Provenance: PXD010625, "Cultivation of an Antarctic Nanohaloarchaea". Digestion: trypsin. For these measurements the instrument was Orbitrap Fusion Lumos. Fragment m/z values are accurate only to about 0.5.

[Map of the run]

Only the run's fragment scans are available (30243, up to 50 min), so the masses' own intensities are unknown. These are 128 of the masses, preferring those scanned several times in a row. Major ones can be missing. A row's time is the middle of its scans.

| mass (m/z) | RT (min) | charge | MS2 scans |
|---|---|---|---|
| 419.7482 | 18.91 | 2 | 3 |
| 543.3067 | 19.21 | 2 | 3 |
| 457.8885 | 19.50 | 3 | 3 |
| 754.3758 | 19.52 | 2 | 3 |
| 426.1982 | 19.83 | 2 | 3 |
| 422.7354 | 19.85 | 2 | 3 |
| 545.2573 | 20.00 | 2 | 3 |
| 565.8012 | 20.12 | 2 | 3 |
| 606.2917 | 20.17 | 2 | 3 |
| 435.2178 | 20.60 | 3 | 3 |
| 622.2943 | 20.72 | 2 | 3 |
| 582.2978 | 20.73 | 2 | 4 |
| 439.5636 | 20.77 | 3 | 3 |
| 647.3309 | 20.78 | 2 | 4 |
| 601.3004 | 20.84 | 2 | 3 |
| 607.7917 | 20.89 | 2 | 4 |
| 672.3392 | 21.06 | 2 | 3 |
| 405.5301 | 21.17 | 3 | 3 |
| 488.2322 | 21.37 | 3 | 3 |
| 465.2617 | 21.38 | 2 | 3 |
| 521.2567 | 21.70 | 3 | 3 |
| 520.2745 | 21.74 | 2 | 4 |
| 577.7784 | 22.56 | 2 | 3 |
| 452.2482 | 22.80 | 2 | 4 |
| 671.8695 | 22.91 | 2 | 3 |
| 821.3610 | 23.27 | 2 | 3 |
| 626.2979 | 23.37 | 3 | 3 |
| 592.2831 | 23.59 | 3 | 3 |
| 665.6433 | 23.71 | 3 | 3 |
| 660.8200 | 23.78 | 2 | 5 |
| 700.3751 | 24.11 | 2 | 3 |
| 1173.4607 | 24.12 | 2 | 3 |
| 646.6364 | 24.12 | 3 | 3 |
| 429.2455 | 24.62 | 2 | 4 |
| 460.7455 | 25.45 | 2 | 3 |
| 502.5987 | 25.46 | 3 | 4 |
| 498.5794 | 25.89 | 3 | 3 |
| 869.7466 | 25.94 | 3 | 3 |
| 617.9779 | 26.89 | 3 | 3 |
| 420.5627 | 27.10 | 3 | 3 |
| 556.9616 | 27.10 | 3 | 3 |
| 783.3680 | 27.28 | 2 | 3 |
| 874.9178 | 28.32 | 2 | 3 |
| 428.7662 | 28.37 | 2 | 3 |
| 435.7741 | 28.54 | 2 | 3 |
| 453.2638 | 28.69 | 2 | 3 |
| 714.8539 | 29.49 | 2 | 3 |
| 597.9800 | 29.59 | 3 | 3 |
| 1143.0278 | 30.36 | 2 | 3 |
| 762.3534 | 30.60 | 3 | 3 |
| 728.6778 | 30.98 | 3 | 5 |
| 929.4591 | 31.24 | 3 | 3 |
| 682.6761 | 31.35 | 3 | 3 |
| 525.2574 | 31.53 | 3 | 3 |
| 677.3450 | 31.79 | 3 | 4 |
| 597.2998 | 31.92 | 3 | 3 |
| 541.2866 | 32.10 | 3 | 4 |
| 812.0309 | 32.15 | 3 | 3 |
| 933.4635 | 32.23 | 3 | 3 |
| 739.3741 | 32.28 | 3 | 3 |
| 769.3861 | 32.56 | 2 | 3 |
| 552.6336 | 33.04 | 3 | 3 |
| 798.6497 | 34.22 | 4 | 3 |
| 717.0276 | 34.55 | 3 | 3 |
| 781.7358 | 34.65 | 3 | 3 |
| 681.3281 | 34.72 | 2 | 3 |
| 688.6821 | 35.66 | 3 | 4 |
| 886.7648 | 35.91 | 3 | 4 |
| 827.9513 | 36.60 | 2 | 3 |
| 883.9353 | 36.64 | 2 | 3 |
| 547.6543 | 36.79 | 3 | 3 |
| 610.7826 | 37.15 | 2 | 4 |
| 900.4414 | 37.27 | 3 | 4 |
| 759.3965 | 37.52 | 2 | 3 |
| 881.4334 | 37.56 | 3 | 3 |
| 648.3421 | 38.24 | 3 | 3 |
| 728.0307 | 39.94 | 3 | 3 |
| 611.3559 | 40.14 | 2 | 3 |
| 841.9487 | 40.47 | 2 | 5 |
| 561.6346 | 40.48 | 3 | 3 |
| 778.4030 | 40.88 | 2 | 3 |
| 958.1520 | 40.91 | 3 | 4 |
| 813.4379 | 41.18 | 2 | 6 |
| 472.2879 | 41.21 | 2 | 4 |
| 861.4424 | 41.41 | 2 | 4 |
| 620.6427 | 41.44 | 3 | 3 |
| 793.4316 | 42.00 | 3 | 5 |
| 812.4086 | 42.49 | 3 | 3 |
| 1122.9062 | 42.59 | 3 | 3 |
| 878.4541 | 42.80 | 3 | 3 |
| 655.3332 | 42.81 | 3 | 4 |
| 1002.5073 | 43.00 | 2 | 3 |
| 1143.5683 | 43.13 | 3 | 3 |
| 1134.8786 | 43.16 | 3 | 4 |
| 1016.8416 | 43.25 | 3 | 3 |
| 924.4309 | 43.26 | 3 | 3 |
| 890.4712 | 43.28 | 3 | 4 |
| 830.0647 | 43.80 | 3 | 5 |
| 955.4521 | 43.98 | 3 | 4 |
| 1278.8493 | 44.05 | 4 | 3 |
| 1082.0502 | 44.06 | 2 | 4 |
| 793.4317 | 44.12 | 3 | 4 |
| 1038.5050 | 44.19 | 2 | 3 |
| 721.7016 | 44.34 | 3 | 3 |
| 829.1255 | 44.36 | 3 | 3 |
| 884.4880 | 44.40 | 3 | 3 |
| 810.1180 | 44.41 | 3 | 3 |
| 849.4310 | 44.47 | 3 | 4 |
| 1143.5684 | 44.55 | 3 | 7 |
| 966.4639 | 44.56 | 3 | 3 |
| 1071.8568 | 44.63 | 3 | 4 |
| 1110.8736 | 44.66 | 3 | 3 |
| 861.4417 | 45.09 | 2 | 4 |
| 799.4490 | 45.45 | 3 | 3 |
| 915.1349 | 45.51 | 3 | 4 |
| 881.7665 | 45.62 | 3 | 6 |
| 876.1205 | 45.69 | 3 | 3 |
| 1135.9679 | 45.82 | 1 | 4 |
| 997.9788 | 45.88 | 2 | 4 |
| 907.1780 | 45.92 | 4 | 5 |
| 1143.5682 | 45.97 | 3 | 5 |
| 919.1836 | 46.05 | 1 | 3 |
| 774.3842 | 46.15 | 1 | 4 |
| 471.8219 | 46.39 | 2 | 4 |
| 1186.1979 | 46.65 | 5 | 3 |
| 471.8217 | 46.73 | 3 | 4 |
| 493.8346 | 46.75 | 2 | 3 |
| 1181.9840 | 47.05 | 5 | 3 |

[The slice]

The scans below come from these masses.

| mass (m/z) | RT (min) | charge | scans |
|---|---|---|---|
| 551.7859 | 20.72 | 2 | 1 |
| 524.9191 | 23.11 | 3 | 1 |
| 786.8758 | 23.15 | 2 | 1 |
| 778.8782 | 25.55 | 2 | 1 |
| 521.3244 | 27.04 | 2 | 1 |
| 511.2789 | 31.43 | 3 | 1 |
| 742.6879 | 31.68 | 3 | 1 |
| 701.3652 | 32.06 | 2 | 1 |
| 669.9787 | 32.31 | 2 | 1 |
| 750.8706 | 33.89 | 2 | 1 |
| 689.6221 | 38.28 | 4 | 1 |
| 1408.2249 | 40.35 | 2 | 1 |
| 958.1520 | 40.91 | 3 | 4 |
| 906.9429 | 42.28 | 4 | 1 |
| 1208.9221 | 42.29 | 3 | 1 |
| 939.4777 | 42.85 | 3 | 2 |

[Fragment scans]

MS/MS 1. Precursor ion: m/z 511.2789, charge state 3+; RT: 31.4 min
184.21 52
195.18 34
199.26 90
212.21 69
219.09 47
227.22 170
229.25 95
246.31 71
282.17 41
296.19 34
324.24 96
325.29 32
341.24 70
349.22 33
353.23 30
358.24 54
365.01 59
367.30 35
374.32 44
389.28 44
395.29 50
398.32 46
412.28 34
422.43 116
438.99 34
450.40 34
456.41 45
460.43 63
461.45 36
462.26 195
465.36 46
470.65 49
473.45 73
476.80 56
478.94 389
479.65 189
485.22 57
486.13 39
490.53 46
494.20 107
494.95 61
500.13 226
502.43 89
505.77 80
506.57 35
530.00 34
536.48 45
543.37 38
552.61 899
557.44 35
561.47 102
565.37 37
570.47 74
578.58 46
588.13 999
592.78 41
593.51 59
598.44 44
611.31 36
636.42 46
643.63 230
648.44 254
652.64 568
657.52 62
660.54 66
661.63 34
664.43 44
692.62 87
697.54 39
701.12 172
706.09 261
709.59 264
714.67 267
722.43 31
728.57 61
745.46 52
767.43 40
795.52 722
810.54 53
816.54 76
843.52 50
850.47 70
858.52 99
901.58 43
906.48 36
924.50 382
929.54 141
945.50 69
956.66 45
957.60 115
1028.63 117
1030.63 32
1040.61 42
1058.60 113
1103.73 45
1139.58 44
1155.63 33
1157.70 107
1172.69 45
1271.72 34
Fragment matches: y2 +VK = 246.31, y6 = 728.57, y7 +D = 843.52, y7^2 = 422.43, y8 +L = 956.66, y8^2 = 478.94, y9 +F = 1103.73, y9^2 = 552.61, y10^2 +A = 588.13, y11^2 +E = 652.64, y12^2 +N = 709.59, b3 +NNE = 358.24, y10-NH3 = 1157.70, b2 or y2-NH3 = 229.25, b11^2 or y11-H2O^2 = 643.63
Proposed sequence: NNEAFLDRVNIVK (99%)

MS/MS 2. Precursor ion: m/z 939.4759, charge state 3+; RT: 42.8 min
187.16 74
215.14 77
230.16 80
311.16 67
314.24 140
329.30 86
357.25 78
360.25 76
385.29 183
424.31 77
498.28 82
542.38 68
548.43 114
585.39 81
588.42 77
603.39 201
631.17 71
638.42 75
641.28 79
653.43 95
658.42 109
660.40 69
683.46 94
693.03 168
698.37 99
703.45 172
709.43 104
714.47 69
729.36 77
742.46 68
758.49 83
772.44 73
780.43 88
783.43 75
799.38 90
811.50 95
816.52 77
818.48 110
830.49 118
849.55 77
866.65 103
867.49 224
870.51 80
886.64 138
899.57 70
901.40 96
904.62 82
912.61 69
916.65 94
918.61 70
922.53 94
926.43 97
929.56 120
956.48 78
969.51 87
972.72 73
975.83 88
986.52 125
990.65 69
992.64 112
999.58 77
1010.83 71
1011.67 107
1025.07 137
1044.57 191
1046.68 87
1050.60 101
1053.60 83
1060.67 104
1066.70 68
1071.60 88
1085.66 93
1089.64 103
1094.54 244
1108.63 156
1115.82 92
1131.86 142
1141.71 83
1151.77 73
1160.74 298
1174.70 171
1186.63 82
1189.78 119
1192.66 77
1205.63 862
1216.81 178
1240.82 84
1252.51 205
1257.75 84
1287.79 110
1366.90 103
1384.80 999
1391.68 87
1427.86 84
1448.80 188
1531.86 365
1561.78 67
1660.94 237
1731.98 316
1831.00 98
Fragment matches: y6 = 703.45, y7 +D = 818.48, y10 +ENL = 1174.70, y11 +I = 1287.79, y12 +P = 1384.80, y12^2 = 693.03, y13 +F = 1531.86, y14 +E = 1660.94, y15 +A = 1731.98, y15^2 = 866.65, y16 +V = 1831.00, y18^2 +C[Carbamidomethyl]E = 1060.67, y20^2 +AA = 1131.86, y22^2 +LG = 1216.81, y22^3 = 811.50, y23^2 +A = 1252.51, y25^3 +VV = 901.40, b2 +N[Deamidated]V = 215.14, b3 +V = 314.24, b4 +A = 385.29, b5 +L = 498.28, b10 = 986.52, b11 +V = 1085.66, b17^2 = 886.64, b24^2 = 1257.75, b10-NH3 = 969.51, a2 = 187.16, a4 = 357.25
Proposed sequence: N[Deamidated]VVALGAAC[Carbamidomethyl]EVAEFPIENLDSALEKR (95%)

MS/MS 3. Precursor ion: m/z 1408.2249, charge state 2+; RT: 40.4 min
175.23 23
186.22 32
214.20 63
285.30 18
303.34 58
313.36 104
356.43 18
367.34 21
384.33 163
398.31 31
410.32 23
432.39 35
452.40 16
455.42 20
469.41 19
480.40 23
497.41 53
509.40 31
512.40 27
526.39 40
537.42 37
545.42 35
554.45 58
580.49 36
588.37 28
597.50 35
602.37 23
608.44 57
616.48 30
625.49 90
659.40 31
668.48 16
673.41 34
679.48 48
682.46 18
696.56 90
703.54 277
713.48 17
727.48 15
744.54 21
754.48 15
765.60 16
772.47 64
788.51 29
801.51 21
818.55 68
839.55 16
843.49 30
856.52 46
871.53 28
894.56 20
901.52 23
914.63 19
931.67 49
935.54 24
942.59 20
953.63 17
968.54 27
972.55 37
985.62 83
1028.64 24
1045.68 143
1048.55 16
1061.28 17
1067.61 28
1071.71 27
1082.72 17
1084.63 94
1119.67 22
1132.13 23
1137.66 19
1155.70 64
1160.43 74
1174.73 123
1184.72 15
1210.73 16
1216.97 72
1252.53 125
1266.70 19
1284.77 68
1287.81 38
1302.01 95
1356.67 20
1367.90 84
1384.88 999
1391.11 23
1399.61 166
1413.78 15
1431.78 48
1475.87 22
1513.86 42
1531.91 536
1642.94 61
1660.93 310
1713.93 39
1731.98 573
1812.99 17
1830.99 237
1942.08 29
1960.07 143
Against scan 2, this peptide measures about 0.97 Da lighter. The peaks in common include scan 2's y11, y12, y13, y14, y15, y16, y22^2 and y23^2.
Fragment matches: y1 +R = 175.23, y2 +K = 303.34, y3 +E = 432.39, y4 +L = 545.42, y5 +A = 616.48, y6 +S = 703.54, y7 +D = 818.55, y8 +L = 931.67, y9 +N = 1045.68, y10 +E = 1174.73, y11 +I = 1287.81, y12 +P = 1384.88, y13 +F = 1531.91, y14 +E = 1660.93, y15 +A = 1731.98, y16 +V = 1830.99, y17 +E = 1960.07, y22^2 = 1216.97, y23^2 +A = 1252.53, y24^2 +V = 1302.01, b2 +NV = 214.20, b3 +V = 313.36, b4 +A = 384.33, b5 +L = 497.41, b6 +G = 554.45, b7 +A = 625.49, b8 +A = 696.56, b9 +C[Carbamidomethyl] = 856.52, b10 +E = 985.62, b11 +V = 1084.63, b12 +A = 1155.70, b13 +E = 1284.77, b14 +F = 1431.78, y7-NH3 = 801.51, y9-NH3 = 1028.64, y12-NH3 = 1367.90, y13-H2O = 1513.86, y14-H2O = 1642.94, y15-H2O = 1713.93, y17-H2O = 1942.08, b4-NH3 = 367.34, b5-NH3 = 480.40, b6-NH3 = 537.42, b7-NH3 = 608.44, b8-NH3 = 679.48, b9-NH3 = 839.55, b10-NH3 = 968.54, b11-NH3 = 1067.61, b12-H2O = 1137.66, b13-H2O = 1266.70, b14-H2O = 1413.78, a2 = 186.22, a6 = 526.39, a7 = 597.50, parent-H2O^2 = 1399.61
Proposed sequence: NVVALGAAC[Carbamidomethyl]EVAEFPIENLDSALEKR (99%)

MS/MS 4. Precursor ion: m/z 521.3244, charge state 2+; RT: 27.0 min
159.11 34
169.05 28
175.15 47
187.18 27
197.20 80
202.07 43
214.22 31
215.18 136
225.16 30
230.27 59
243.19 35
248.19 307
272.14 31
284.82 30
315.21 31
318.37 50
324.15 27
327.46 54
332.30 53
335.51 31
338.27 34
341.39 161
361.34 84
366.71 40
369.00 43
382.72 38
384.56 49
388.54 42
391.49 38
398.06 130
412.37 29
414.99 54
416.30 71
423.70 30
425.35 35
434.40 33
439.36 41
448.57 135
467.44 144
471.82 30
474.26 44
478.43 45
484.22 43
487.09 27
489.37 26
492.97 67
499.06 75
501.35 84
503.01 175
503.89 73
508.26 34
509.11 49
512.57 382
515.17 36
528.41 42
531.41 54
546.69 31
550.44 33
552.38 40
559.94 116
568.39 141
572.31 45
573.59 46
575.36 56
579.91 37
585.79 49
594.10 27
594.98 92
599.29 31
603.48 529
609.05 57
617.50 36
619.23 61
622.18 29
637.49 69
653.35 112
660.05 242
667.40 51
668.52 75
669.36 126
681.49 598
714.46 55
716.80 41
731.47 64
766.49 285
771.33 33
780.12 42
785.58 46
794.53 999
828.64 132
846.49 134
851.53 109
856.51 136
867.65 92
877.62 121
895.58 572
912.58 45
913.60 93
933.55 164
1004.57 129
Fragment matches: y2 +TK = 248.19, y3 +L = 361.34, y5 +TL = 575.36, y8 +GPV = 828.64, b2 +GR = 214.22, b5 +GPV = 467.44, b6 +T = 568.39, b7 +L = 681.49, b7^2 = 341.39, b8 +L = 794.53, b9 +T = 895.58, b9^2 = 448.57, b2-NH3 = 197.20, b6-H2O = 550.44, b9-H2O = 877.62, a3 = 243.19, parent-H2O^2 = 512.57
Proposed sequence: GRGPVTLLTK (99%)

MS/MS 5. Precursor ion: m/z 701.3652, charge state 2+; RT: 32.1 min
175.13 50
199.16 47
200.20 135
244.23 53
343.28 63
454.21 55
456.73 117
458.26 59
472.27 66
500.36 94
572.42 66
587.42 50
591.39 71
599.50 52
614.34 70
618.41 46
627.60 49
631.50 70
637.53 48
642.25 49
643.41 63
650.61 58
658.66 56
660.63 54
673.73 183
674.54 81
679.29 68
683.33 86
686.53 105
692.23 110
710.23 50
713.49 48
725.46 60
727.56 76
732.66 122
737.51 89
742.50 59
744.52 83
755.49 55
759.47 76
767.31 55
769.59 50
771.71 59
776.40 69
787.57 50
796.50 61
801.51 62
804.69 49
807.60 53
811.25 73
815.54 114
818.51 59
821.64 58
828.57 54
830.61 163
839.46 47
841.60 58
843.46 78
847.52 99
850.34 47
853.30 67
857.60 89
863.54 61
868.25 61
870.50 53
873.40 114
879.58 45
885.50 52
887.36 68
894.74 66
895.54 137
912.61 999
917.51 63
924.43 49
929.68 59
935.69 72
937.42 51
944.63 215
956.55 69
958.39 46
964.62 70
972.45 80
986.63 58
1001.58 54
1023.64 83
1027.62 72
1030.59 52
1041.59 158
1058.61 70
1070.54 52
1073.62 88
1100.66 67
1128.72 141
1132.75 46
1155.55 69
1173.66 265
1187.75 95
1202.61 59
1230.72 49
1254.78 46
Fragment matches: y1 +R = 175.13, y4 +LLV = 500.36, y5 +V = 599.50, y6 +S = 686.53, y7 +E = 815.54, y8 +P = 912.61, y8^2 = 456.73, y9 +E = 1041.59, y10 +S = 1128.72, b6 = 587.42, y8-NH3 = 895.54, y9-H2O = 1023.64, b5-H2O = 472.27, parent-H2O^2 = 692.23
Proposed sequence: GSESEPESVLLVR (99%)

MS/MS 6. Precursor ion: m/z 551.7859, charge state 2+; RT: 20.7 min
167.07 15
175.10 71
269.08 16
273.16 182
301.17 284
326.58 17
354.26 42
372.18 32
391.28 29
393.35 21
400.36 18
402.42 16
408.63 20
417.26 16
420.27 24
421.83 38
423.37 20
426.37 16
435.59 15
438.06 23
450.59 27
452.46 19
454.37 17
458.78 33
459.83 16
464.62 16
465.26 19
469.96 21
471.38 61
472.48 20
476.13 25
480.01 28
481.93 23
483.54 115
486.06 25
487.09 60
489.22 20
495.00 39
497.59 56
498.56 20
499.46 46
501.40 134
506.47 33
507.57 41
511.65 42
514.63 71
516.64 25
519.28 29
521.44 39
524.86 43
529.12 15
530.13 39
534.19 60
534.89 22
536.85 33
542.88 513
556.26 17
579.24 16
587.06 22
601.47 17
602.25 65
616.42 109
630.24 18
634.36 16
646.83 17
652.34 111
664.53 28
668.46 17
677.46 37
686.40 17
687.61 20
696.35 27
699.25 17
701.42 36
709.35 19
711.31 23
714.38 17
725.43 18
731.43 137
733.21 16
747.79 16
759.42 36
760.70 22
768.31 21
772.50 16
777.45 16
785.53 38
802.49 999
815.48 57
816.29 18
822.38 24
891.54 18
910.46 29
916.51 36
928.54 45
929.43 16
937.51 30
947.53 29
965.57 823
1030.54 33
Fragment matches: y1 +R = 175.10, y4 +VVK = 501.40, y5 +D = 616.42, y6 +D = 731.43, y7 +A = 802.49, y8 +Y = 965.57, y8^2 = 483.54, b2 +HY = 301.17, b3 +A = 372.18, b5 +DD = 602.25, b6 +V = 701.42, b8 +VK = 928.54, y7-NH3 = 785.53, y8-H2O = 947.53, b3-H2O = 354.26, b8-H2O = 910.46, a2 = 273.16, parent-H2O^2 = 542.88, b8 isotope = 929.43
Proposed sequence: HYADDVVKR (99%)

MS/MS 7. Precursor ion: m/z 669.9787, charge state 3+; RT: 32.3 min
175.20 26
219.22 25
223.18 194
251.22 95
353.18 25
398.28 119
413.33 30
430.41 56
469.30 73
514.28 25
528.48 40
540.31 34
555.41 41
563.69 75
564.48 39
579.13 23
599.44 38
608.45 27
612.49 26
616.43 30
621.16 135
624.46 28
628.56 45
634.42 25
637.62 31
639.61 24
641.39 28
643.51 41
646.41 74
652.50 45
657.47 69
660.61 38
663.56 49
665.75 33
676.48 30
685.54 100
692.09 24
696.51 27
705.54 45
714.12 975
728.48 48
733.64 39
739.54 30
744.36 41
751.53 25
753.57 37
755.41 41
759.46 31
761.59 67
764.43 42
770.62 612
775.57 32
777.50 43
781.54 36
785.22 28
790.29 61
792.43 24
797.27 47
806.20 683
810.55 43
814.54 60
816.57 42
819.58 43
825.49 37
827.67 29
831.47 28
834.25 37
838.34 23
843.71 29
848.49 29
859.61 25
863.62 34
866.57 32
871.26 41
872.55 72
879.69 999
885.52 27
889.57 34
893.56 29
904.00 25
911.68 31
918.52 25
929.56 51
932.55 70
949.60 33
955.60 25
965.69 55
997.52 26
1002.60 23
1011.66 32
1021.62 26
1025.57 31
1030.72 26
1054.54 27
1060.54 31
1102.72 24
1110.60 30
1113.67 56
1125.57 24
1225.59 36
Fragment matches: y1 +R = 175.20, y3 +RV = 430.41, y5 +TD = 646.41, y8 +GMD = 949.60, y10^2 +YQ = 621.16, y11^2 +E = 685.54, y12^2 +G = 714.12, y13^2 +I = 770.62, y14^2 +A = 806.20, y15^2 +F = 879.69, b2 +SY = 251.22, b3 +F = 398.28, b4 +A = 469.30, a2 = 223.18
Proposed sequence: SYFAIGEYQGMDTDRVR (99%)

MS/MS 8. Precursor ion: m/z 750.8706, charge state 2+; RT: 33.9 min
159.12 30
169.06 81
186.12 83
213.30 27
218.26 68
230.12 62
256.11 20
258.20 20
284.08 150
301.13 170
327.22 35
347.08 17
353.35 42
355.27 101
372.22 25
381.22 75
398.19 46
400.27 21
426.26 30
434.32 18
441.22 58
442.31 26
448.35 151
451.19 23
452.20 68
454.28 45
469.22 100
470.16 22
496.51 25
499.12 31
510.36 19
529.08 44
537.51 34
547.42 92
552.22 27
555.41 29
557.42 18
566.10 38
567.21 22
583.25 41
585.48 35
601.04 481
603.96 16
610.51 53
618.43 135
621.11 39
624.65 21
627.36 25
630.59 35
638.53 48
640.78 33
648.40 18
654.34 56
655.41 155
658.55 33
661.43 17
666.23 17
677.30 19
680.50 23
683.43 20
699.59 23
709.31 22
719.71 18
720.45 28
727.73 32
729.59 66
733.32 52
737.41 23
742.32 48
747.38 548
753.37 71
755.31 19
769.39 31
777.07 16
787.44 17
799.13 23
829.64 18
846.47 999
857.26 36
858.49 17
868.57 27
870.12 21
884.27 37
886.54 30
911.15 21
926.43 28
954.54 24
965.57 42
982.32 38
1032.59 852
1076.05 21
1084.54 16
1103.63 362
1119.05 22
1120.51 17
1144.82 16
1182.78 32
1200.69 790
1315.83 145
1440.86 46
Fragment matches: y2 +AK = 218.26, y4 +TE = 448.35, y5 +V = 547.42, y6 +A = 618.43, y7 +E = 747.38, y8 +V = 846.47, y9 +W = 1032.59, y10 +A = 1103.63, y11 +P = 1200.69, y11^2 = 601.04, y12 +D = 1315.83, b2 +AN = 186.12, b3 +D = 301.13, b4 +P = 398.19, b5 +A = 469.22, b6 +W = 655.41, b9 +VEA = 954.54, b2-NH3 = 169.06, b3-NH3 = 284.08, b4-NH3 = 381.22, b5-H2O = 451.19, b5-NH3 = 452.20, b7-NH3 = 737.41, a5 = 441.22, a6 = 627.36, immonium W = 159.12, b5 isotope = 470.16
Proposed sequence: ANDPAWVEAVTEAK (99%)

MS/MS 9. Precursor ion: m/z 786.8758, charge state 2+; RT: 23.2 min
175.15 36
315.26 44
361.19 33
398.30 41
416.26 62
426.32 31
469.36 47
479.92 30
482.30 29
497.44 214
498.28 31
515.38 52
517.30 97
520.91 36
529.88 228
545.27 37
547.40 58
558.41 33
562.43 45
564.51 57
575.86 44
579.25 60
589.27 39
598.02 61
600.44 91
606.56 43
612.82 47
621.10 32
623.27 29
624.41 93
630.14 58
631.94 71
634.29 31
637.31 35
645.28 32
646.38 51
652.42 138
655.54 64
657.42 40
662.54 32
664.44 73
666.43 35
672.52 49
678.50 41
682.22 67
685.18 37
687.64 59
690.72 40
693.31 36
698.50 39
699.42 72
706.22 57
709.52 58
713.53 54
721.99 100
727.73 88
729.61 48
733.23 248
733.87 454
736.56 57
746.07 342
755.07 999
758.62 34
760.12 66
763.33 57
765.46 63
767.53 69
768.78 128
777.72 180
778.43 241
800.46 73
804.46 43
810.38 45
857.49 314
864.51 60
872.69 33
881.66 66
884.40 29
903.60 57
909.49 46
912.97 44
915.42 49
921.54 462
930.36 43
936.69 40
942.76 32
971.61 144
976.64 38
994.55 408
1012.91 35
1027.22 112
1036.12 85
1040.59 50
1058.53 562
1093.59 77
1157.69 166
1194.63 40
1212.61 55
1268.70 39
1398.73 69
Fragment matches: y1 +R = 175.15, y3 +GE = 361.19, y5 +GV = 517.30, y6 +M[Oxidation] = 664.44, y8 +TV = 864.51, y9 +G = 921.54, y10 +H = 1058.53, y10^2 = 529.88, y11 +V = 1157.69, b4 = 315.26, b5 +T = 416.26, b6 +V = 515.38, b7 +H = 652.42, b8 +G = 709.52, b9 +T = 810.38, b10 +V = 909.49, b13 +M[Oxidation]GV = 1212.61, b15 +GE = 1398.73, y6-H2O = 646.38, y9-H2O = 903.60, y10-H2O = 1040.59, b5-H2O = 398.30, b6-H2O = 497.44, b7-H2O = 634.29, b13-H2O = 1194.63, a7 = 624.41, parent-H2O^2 = 777.72, b6-H2O isotope = 498.28
Proposed sequence: AGADTVHGTVM[Oxidation]GVGER (99%)

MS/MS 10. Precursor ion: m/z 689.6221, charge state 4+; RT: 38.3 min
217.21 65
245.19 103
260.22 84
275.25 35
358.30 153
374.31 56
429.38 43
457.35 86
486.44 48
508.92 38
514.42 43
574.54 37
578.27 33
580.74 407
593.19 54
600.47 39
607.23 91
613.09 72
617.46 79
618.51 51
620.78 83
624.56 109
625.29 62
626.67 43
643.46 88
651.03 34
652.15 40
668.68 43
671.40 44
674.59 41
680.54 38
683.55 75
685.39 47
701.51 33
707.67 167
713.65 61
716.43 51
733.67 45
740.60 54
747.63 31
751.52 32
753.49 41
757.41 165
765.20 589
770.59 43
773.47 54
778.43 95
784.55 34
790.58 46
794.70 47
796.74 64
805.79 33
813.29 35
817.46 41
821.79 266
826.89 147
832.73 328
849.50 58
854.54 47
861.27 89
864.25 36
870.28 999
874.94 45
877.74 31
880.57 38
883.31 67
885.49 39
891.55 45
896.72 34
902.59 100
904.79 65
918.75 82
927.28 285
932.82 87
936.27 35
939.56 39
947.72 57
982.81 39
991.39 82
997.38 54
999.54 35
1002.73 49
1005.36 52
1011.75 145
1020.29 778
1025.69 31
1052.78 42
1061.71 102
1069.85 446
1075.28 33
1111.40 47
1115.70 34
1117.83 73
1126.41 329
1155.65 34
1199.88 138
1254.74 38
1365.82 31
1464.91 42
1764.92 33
Fragment matches: y2 +QK = 275.25, y3 +V = 374.31, y5 +HL = 624.56, y6 +E = 753.49, y11^2 = 707.67, y12^2 +D = 765.20, y13^2 +L = 821.79, y14^3 +P = 580.74, y15^2 +N = 927.28, y16^2 +E = 991.39, y17^2 +G = 1020.29, y18^2 +V = 1069.85, y19^2 +I = 1126.41, y20^2 +F = 1199.88, y21^3 +P = 832.73, b2 +MK = 260.22, b5 +PFI = 617.46, b6 +V = 716.43, b7 +G = 773.47, b8 +E = 902.59, b12^2 = 671.40, y5-NH3 = 607.23, y14-H2O^2 = 861.27, b8-NH3 = 885.49, b9-NH3 = 999.54, y14^2 or b22^3 = 870.28
Proposed sequence: MKPFIVGENPLDIDRLYEHLVQK via the M+1 peak (65%); alternatively MKPFLVGENPLDIDRLYEHLVQK via the M+1 peak (30%)

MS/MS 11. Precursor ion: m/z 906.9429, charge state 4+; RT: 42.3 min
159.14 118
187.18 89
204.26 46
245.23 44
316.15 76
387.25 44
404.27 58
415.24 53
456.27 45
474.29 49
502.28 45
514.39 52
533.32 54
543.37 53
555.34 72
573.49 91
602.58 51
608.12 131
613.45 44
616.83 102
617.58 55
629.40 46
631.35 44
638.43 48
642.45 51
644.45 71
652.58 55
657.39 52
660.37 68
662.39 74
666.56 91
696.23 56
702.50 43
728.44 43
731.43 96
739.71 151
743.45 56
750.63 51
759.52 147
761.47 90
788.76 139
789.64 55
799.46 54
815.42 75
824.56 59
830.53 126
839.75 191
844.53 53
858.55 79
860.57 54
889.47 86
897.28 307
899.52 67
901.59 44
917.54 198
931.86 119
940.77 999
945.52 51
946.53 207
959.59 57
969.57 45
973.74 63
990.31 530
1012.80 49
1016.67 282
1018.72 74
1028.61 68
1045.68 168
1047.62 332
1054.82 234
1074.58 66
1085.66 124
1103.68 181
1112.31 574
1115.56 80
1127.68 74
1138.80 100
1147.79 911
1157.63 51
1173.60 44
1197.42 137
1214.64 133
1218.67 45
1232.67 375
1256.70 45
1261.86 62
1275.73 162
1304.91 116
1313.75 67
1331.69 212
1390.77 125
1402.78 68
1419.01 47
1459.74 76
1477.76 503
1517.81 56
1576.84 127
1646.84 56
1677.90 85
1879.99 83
Fragment matches: y2 +GK = 204.26, y4 +TV = 404.27, y5 +E = 533.32, y6 +E = 662.39, y7 +V = 761.47, y9 +GK = 946.53, y10 +T = 1047.62, y12 +EV = 1275.73, y12^2 = 638.43, y13 +D = 1390.77, y14 +S = 1477.76, y14^2 = 739.71, y15 +V = 1576.84, y16 +T = 1677.90, y16^2 = 839.75, y17^2 +D = 897.28, y18 +S = 1879.99, y18^2 = 940.77, y19^2 +V = 990.31, y20^2 +E = 1054.82, y21^2 +D = 1112.31, y22^2 +A = 1147.79, y23^2 +V = 1197.42, y24^2 +E = 1261.86, b2 +SV = 187.18, b5 +GET = 474.29, b7 +VS = 660.37, b9 +KE = 917.54, b10 +V = 1016.67, b11 +S = 1103.68, b12 +E = 1232.67, b12^2 = 616.83, b13 +V = 1331.69, b13^2 = 666.56, b14 +A = 1402.78, b15 +D = 1517.81, b15^2 = 759.52, b16 +E = 1646.84, y4-NH3 = 387.25, y6-H2O = 644.45, y7-H2O = 743.45, y14-H2O = 1459.74, y22-H2O^2 = 1138.80, b5-H2O = 456.27, b6-H2O = 555.34, b7-H2O = 642.45, b9-H2O = 899.52, b11-H2O = 1085.66, b12-H2O = 1214.64, b13-H2O = 1313.75, a2 = 159.14, y8 or a9 = 889.47
Proposed sequence: SVGETVSKEVSEVADEVSDTVSDEVTGKVEETVGK (99%)

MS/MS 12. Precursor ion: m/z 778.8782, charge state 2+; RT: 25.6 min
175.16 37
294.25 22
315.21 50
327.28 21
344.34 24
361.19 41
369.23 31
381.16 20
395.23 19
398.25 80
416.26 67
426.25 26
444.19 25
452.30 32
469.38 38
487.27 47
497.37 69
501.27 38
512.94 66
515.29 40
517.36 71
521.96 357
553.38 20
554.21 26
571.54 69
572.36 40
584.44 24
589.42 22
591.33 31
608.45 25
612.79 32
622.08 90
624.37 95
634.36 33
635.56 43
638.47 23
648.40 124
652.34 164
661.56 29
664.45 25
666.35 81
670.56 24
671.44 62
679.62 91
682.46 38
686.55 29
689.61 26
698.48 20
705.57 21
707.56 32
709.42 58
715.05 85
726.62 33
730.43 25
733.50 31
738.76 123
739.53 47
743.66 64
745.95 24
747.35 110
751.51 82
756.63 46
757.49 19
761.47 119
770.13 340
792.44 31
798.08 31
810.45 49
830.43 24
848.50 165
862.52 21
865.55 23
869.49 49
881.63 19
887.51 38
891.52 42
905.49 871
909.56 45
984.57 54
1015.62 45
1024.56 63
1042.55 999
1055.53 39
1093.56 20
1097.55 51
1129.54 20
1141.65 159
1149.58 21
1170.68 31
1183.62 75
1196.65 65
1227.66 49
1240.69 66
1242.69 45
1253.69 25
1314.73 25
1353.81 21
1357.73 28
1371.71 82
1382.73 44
Compared with scan 9, the neutral mass is about 16.00 Da lighter. Shared peaks include that scan's b6, b7, b8, b9, b10, y1, y3 and y5. Shifted by that mass: scan 9's b13 to 1196.65, b15 to 1382.73, y6 to 648.40, y8 to 848.50, y9 to 905.49.
Fragment matches: y1 +R = 175.16, y3 +GE = 361.19, y5 +GV = 517.36, y6 +M = 648.40, y7 +V = 747.35, y8 +T = 848.50, y9 +G = 905.49, y10 +H = 1042.55, y10^2 = 521.96, y11 +V = 1141.65, y12 +T = 1242.69, y12^2 = 622.08, y13 +D = 1357.73, y13^2 = 679.62, y14^2 +A = 715.05, b4 = 315.21, b5 +T = 416.26, b6 +V = 515.29, b7 +H = 652.34, b8 +G = 709.42, b9 +T = 810.45, b10 +V = 909.56, b12 +MG = 1097.55, b13 +V = 1196.65, b14 +G = 1253.69, b15 +E = 1382.73, y7-NH3 = 730.43, y8-H2O = 830.43, y9-H2O = 887.51, y10-H2O = 1024.56, b5-H2O = 398.25, b6-H2O = 497.37, b7-H2O = 634.36, b9-H2O = 792.44, b10-H2O = 891.52, a6 = 487.27, a7 = 624.37, parent-H2O^2 = 770.13
Proposed sequence: AGADTVHGTVMGVGER (99%)

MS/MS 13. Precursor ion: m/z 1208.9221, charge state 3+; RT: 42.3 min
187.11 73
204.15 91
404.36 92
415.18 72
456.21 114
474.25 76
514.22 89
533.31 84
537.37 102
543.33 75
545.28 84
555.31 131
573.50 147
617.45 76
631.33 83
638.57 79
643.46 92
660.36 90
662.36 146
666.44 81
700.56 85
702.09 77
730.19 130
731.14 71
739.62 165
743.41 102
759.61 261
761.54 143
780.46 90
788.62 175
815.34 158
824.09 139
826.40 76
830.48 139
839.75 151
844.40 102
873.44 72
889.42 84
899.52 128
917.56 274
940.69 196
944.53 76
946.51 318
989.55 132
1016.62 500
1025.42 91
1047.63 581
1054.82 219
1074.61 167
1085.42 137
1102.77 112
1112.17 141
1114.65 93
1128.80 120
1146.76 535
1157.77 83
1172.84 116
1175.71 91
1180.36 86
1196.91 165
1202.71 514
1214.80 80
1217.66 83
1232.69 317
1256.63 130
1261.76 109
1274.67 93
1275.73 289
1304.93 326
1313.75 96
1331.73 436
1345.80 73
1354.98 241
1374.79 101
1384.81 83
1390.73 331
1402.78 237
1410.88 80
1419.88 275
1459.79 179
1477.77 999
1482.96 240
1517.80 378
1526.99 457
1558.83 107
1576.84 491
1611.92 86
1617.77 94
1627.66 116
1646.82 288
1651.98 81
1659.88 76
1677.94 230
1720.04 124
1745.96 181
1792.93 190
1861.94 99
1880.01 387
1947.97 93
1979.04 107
Same neutral mass as scan 11, at another charge and at about the same time. Shared peaks include scan 11's y15, y16, y16^2, y18, y18^2, y20^2, y21^2 and y24^2.
Fragment matches: y2 +GK = 204.15, y4 +TV = 404.36, y5 +E = 533.31, y6 +E = 662.36, y7 +V = 761.54, y8 +K = 889.42, y9 +G = 946.51, y10 +T = 1047.63, y11 +V = 1146.76, y12 +E = 1275.73, y12^2 = 638.57, y13 +D = 1390.73, y14 +S = 1477.77, y14^2 = 739.62, y15 +V = 1576.84, y16 +T = 1677.94, y16^2 = 839.75, y17 +D = 1792.93, y18 +S = 1880.01, y18^2 = 940.69, y19 +V = 1979.04, y20^2 +E = 1054.82, y21^2 +D = 1112.17, y24^2 +EVA = 1261.76, y25^2 +S = 1304.93, y26^2 +V = 1354.98, y29^2 +SKE = 1526.99, y33^2 = 1720.04, b5 = 474.25, b6 +V = 573.50, b7 +S = 660.36, b8 +K = 788.62, b9 +E = 917.56, b10 +V = 1016.62, b12 +SE = 1232.69, b13 +V = 1331.73, b13^2 = 666.44, b14 +A = 1402.78, b14^2 = 702.09, b15 +D = 1517.80, b15^2 = 759.61, b16 +E = 1646.82, b16^2 = 824.09, b17 +V = 1745.96, b17^2 = 873.44, b19 +SD = 1947.97, b23^2 = 1175.71, y7-H2O = 743.41, y14-H2O = 1459.79, y15-H2O = 1558.83, y16-H2O = 1659.88, y18-H2O = 1861.94, y26-H2O^2 = 1345.80, b5-H2O = 456.21, b6-H2O = 555.31, b9-H2O = 899.52, b11-H2O^2 = 543.33, b13-H2O = 1313.75, b14-H2O = 1384.81, a14 = 1374.79, b21^2 or b31^3 = 1074.61, parent-H2O^3 = 1202.71
Proposed sequence: SVGETVSKEVSEVADEVSDTVSDEVTGKVEETVGK (99%)

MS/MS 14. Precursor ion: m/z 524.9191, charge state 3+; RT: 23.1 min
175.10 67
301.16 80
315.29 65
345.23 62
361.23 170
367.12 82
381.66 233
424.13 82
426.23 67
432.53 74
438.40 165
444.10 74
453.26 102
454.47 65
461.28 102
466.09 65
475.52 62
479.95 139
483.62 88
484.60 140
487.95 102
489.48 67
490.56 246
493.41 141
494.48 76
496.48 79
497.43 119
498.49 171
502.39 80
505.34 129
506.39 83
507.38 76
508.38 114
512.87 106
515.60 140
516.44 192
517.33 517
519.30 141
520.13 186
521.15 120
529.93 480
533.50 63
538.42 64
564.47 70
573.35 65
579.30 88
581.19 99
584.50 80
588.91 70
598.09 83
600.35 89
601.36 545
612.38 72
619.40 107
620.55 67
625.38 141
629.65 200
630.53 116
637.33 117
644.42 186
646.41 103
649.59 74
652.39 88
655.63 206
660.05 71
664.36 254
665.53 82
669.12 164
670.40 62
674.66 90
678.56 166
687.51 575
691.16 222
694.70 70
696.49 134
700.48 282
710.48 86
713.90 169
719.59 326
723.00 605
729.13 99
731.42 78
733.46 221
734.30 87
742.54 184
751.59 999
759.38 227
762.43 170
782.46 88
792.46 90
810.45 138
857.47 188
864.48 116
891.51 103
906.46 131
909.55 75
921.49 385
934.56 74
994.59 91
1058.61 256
The same neutral mass as scan 9, at another charge and at about the same time. Recurring here: scan 9's y1, y3, y5, y6, y8, y9, y10 and y10^2.
Fragment matches: y1 +R = 175.10, y3 +GE = 361.23, y5 +GV = 517.33, y6 +M[Oxidation] = 664.36, y8 +TV = 864.48, y9 +G = 921.49, y9^2 = 461.28, y10 +H = 1058.61, y10^2 = 529.93, y11^2 +V = 579.30, y13^2 +DT = 687.51, y14^2 +A = 723.00, y15^2 +G = 751.59, b4 = 315.29, b7 +TVH = 652.39, b9 +GT = 810.45, b10 +V = 909.55, parent-H2O^3 = 519.30, y6 isotope = 665.53
Proposed sequence: AGADTVHGTVM[Oxidation]GVGER (99%)

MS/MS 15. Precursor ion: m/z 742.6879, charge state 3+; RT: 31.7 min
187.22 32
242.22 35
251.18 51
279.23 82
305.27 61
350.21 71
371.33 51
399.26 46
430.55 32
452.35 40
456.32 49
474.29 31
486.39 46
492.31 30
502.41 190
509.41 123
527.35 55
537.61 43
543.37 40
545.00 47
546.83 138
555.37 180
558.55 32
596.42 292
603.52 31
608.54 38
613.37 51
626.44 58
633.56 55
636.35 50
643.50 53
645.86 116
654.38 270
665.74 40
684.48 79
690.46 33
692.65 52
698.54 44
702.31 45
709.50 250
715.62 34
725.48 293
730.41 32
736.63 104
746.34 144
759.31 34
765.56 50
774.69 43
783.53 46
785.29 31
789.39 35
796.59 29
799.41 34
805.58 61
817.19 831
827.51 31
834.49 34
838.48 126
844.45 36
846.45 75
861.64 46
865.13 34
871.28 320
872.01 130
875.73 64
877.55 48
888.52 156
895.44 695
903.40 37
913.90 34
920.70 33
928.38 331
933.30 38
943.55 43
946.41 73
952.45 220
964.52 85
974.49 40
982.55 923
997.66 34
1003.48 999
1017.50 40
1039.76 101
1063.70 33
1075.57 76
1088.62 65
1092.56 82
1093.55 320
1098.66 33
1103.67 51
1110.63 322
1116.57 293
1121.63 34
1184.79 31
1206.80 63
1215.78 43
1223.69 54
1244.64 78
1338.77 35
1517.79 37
Fragment matches: y3 +SAK = 305.27, y4 +F = 452.35, y5 +G = 509.41, y6 +S = 596.42, y7 +I = 709.50, y8 +E = 838.48, y9 +G = 895.44, y10 +S = 982.55, y11 +Q = 1110.63, y12 +I = 1223.69, y13 +D = 1338.77, b3 +TC[Carbamidomethyl]H = 399.26, b4 +G = 456.32, b5 +V = 555.37, b6 +V = 654.38, b7 +A = 725.48, b8 +Y = 888.52, b9 +D = 1003.48, b9^2 = 502.41, b10 +I = 1116.57, b11 +Q = 1244.64, b14 +SGE = 1517.79, y10-H2O = 964.52, y11-H2O = 1092.56, y11-NH3 = 1093.55, y11-H2O^2 = 546.83, b6-H2O = 636.35, b18-H2O^2 = 952.45, a3 = 371.33, a5 = 527.35, a6 = 626.44
Proposed sequence: TC[Carbamidomethyl]HGVVAYDIQSGEISGFSAK (99%)

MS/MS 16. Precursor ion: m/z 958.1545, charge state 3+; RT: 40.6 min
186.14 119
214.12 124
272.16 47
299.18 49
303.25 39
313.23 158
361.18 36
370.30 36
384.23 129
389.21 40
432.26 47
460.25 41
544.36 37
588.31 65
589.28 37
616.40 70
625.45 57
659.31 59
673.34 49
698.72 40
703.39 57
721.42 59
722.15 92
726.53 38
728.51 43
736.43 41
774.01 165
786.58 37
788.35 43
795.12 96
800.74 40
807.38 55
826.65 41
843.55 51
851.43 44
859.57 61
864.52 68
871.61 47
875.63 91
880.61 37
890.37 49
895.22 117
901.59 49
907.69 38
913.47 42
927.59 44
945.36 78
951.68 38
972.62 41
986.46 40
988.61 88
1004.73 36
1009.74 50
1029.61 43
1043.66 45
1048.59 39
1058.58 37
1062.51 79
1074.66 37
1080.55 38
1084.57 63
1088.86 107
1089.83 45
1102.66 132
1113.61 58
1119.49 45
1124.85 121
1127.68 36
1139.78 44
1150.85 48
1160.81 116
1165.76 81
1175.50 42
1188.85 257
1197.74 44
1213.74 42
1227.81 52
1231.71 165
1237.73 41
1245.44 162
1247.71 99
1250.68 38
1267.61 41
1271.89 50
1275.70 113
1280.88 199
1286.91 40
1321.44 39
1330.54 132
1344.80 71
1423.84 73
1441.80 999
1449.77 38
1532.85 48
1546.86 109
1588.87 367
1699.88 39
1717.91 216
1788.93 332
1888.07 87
Relative to scan 3, this peptide measures about 57.01 Da heavier. The peaks in common include that scan's b2, b3, b4, b7, y2, y3, y5 and y6. Shifted by that mass: scan 3's y7 to 875.63, y8 to 988.61, y9 to 1102.66, y10 to 1231.71, y11 to 1344.80.
Fragment matches: y2 +KR = 303.25, y3 +E = 432.26, y5 +AL = 616.40, y6 +S = 703.39, y7 +D[Carbamidomethyl] = 875.63, y8 +L = 988.61, y9 +N = 1102.66, y10 +E = 1231.71, y11 +I = 1344.80, y12 +P = 1441.80, y12^2 = 721.42, y13 +F = 1588.87, y13^2 = 795.12, y14 +E = 1717.91, y14^2 = 859.57, y15 +A = 1788.93, y15^2 = 895.22, y16 +V = 1888.07, y18^2 +C[Carbamidomethyl]E = 1088.86, y19^2 +A = 1124.85, y20^3 +A = 774.01, y21^2 +G = 1188.85, y22^2 +L = 1245.44, y23^2 +A = 1280.88, y24^2 +V = 1330.54, b2 +NV = 214.12, b3 +V = 313.23, b4 +A = 384.23, b7 +LGA = 625.45, y10-H2O = 1213.74, y12-H2O = 1423.84, y14-H2O = 1699.88, b13-NH3 = 1267.61, a2 = 186.14
Proposed sequence: NVVALGAAC[Carbamidomethyl]EVAEFPIENLD[Carbamidomethyl]SALEKR (85%)

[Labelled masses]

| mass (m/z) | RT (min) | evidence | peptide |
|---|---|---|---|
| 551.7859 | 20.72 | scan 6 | HYADDVVKR |
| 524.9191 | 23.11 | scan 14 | AGADTVHGTVM[Oxidation]GVGER |
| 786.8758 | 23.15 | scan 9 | AGADTVHGTVM[Oxidation]GVGER |
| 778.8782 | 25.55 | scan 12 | AGADTVHGTVMGVGER |
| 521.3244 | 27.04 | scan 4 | GRGPVTLLTK |
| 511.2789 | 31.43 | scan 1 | NNEAFLDRVNIVK |
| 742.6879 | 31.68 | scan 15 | TC[Carbamidomethyl]HGVVAYDIQSGEISGFSAK |
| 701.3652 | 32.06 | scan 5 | GSESEPESVLLVR |
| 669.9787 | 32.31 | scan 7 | SYFAIGEYQGMDTDRVR |
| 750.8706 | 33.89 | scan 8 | ANDPAWVEAVTEAK |
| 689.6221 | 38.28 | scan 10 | MKPFIVGENPLDIDRLYEHLVQK via the M+1 peak (I or L uncertain) |
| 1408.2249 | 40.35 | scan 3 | NVVALGAAC[Carbamidomethyl]EVAEFPIENLDSALEKR |
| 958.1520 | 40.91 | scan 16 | NVVALGAAC[Carbamidomethyl]EVAEFPIENLD[Carbamidomethyl]SALEKR |
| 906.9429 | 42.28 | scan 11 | SVGETVSKEVSEVADEVSDTVSDEVTGKVEETVGK |
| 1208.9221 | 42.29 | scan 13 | SVGETVSKEVSEVADEVSDTVSDEVTGKVEETVGK |
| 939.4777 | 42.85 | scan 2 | N[Deamidated]VVALGAAC[Carbamidomethyl]EVAEFPIENLDSALEKR |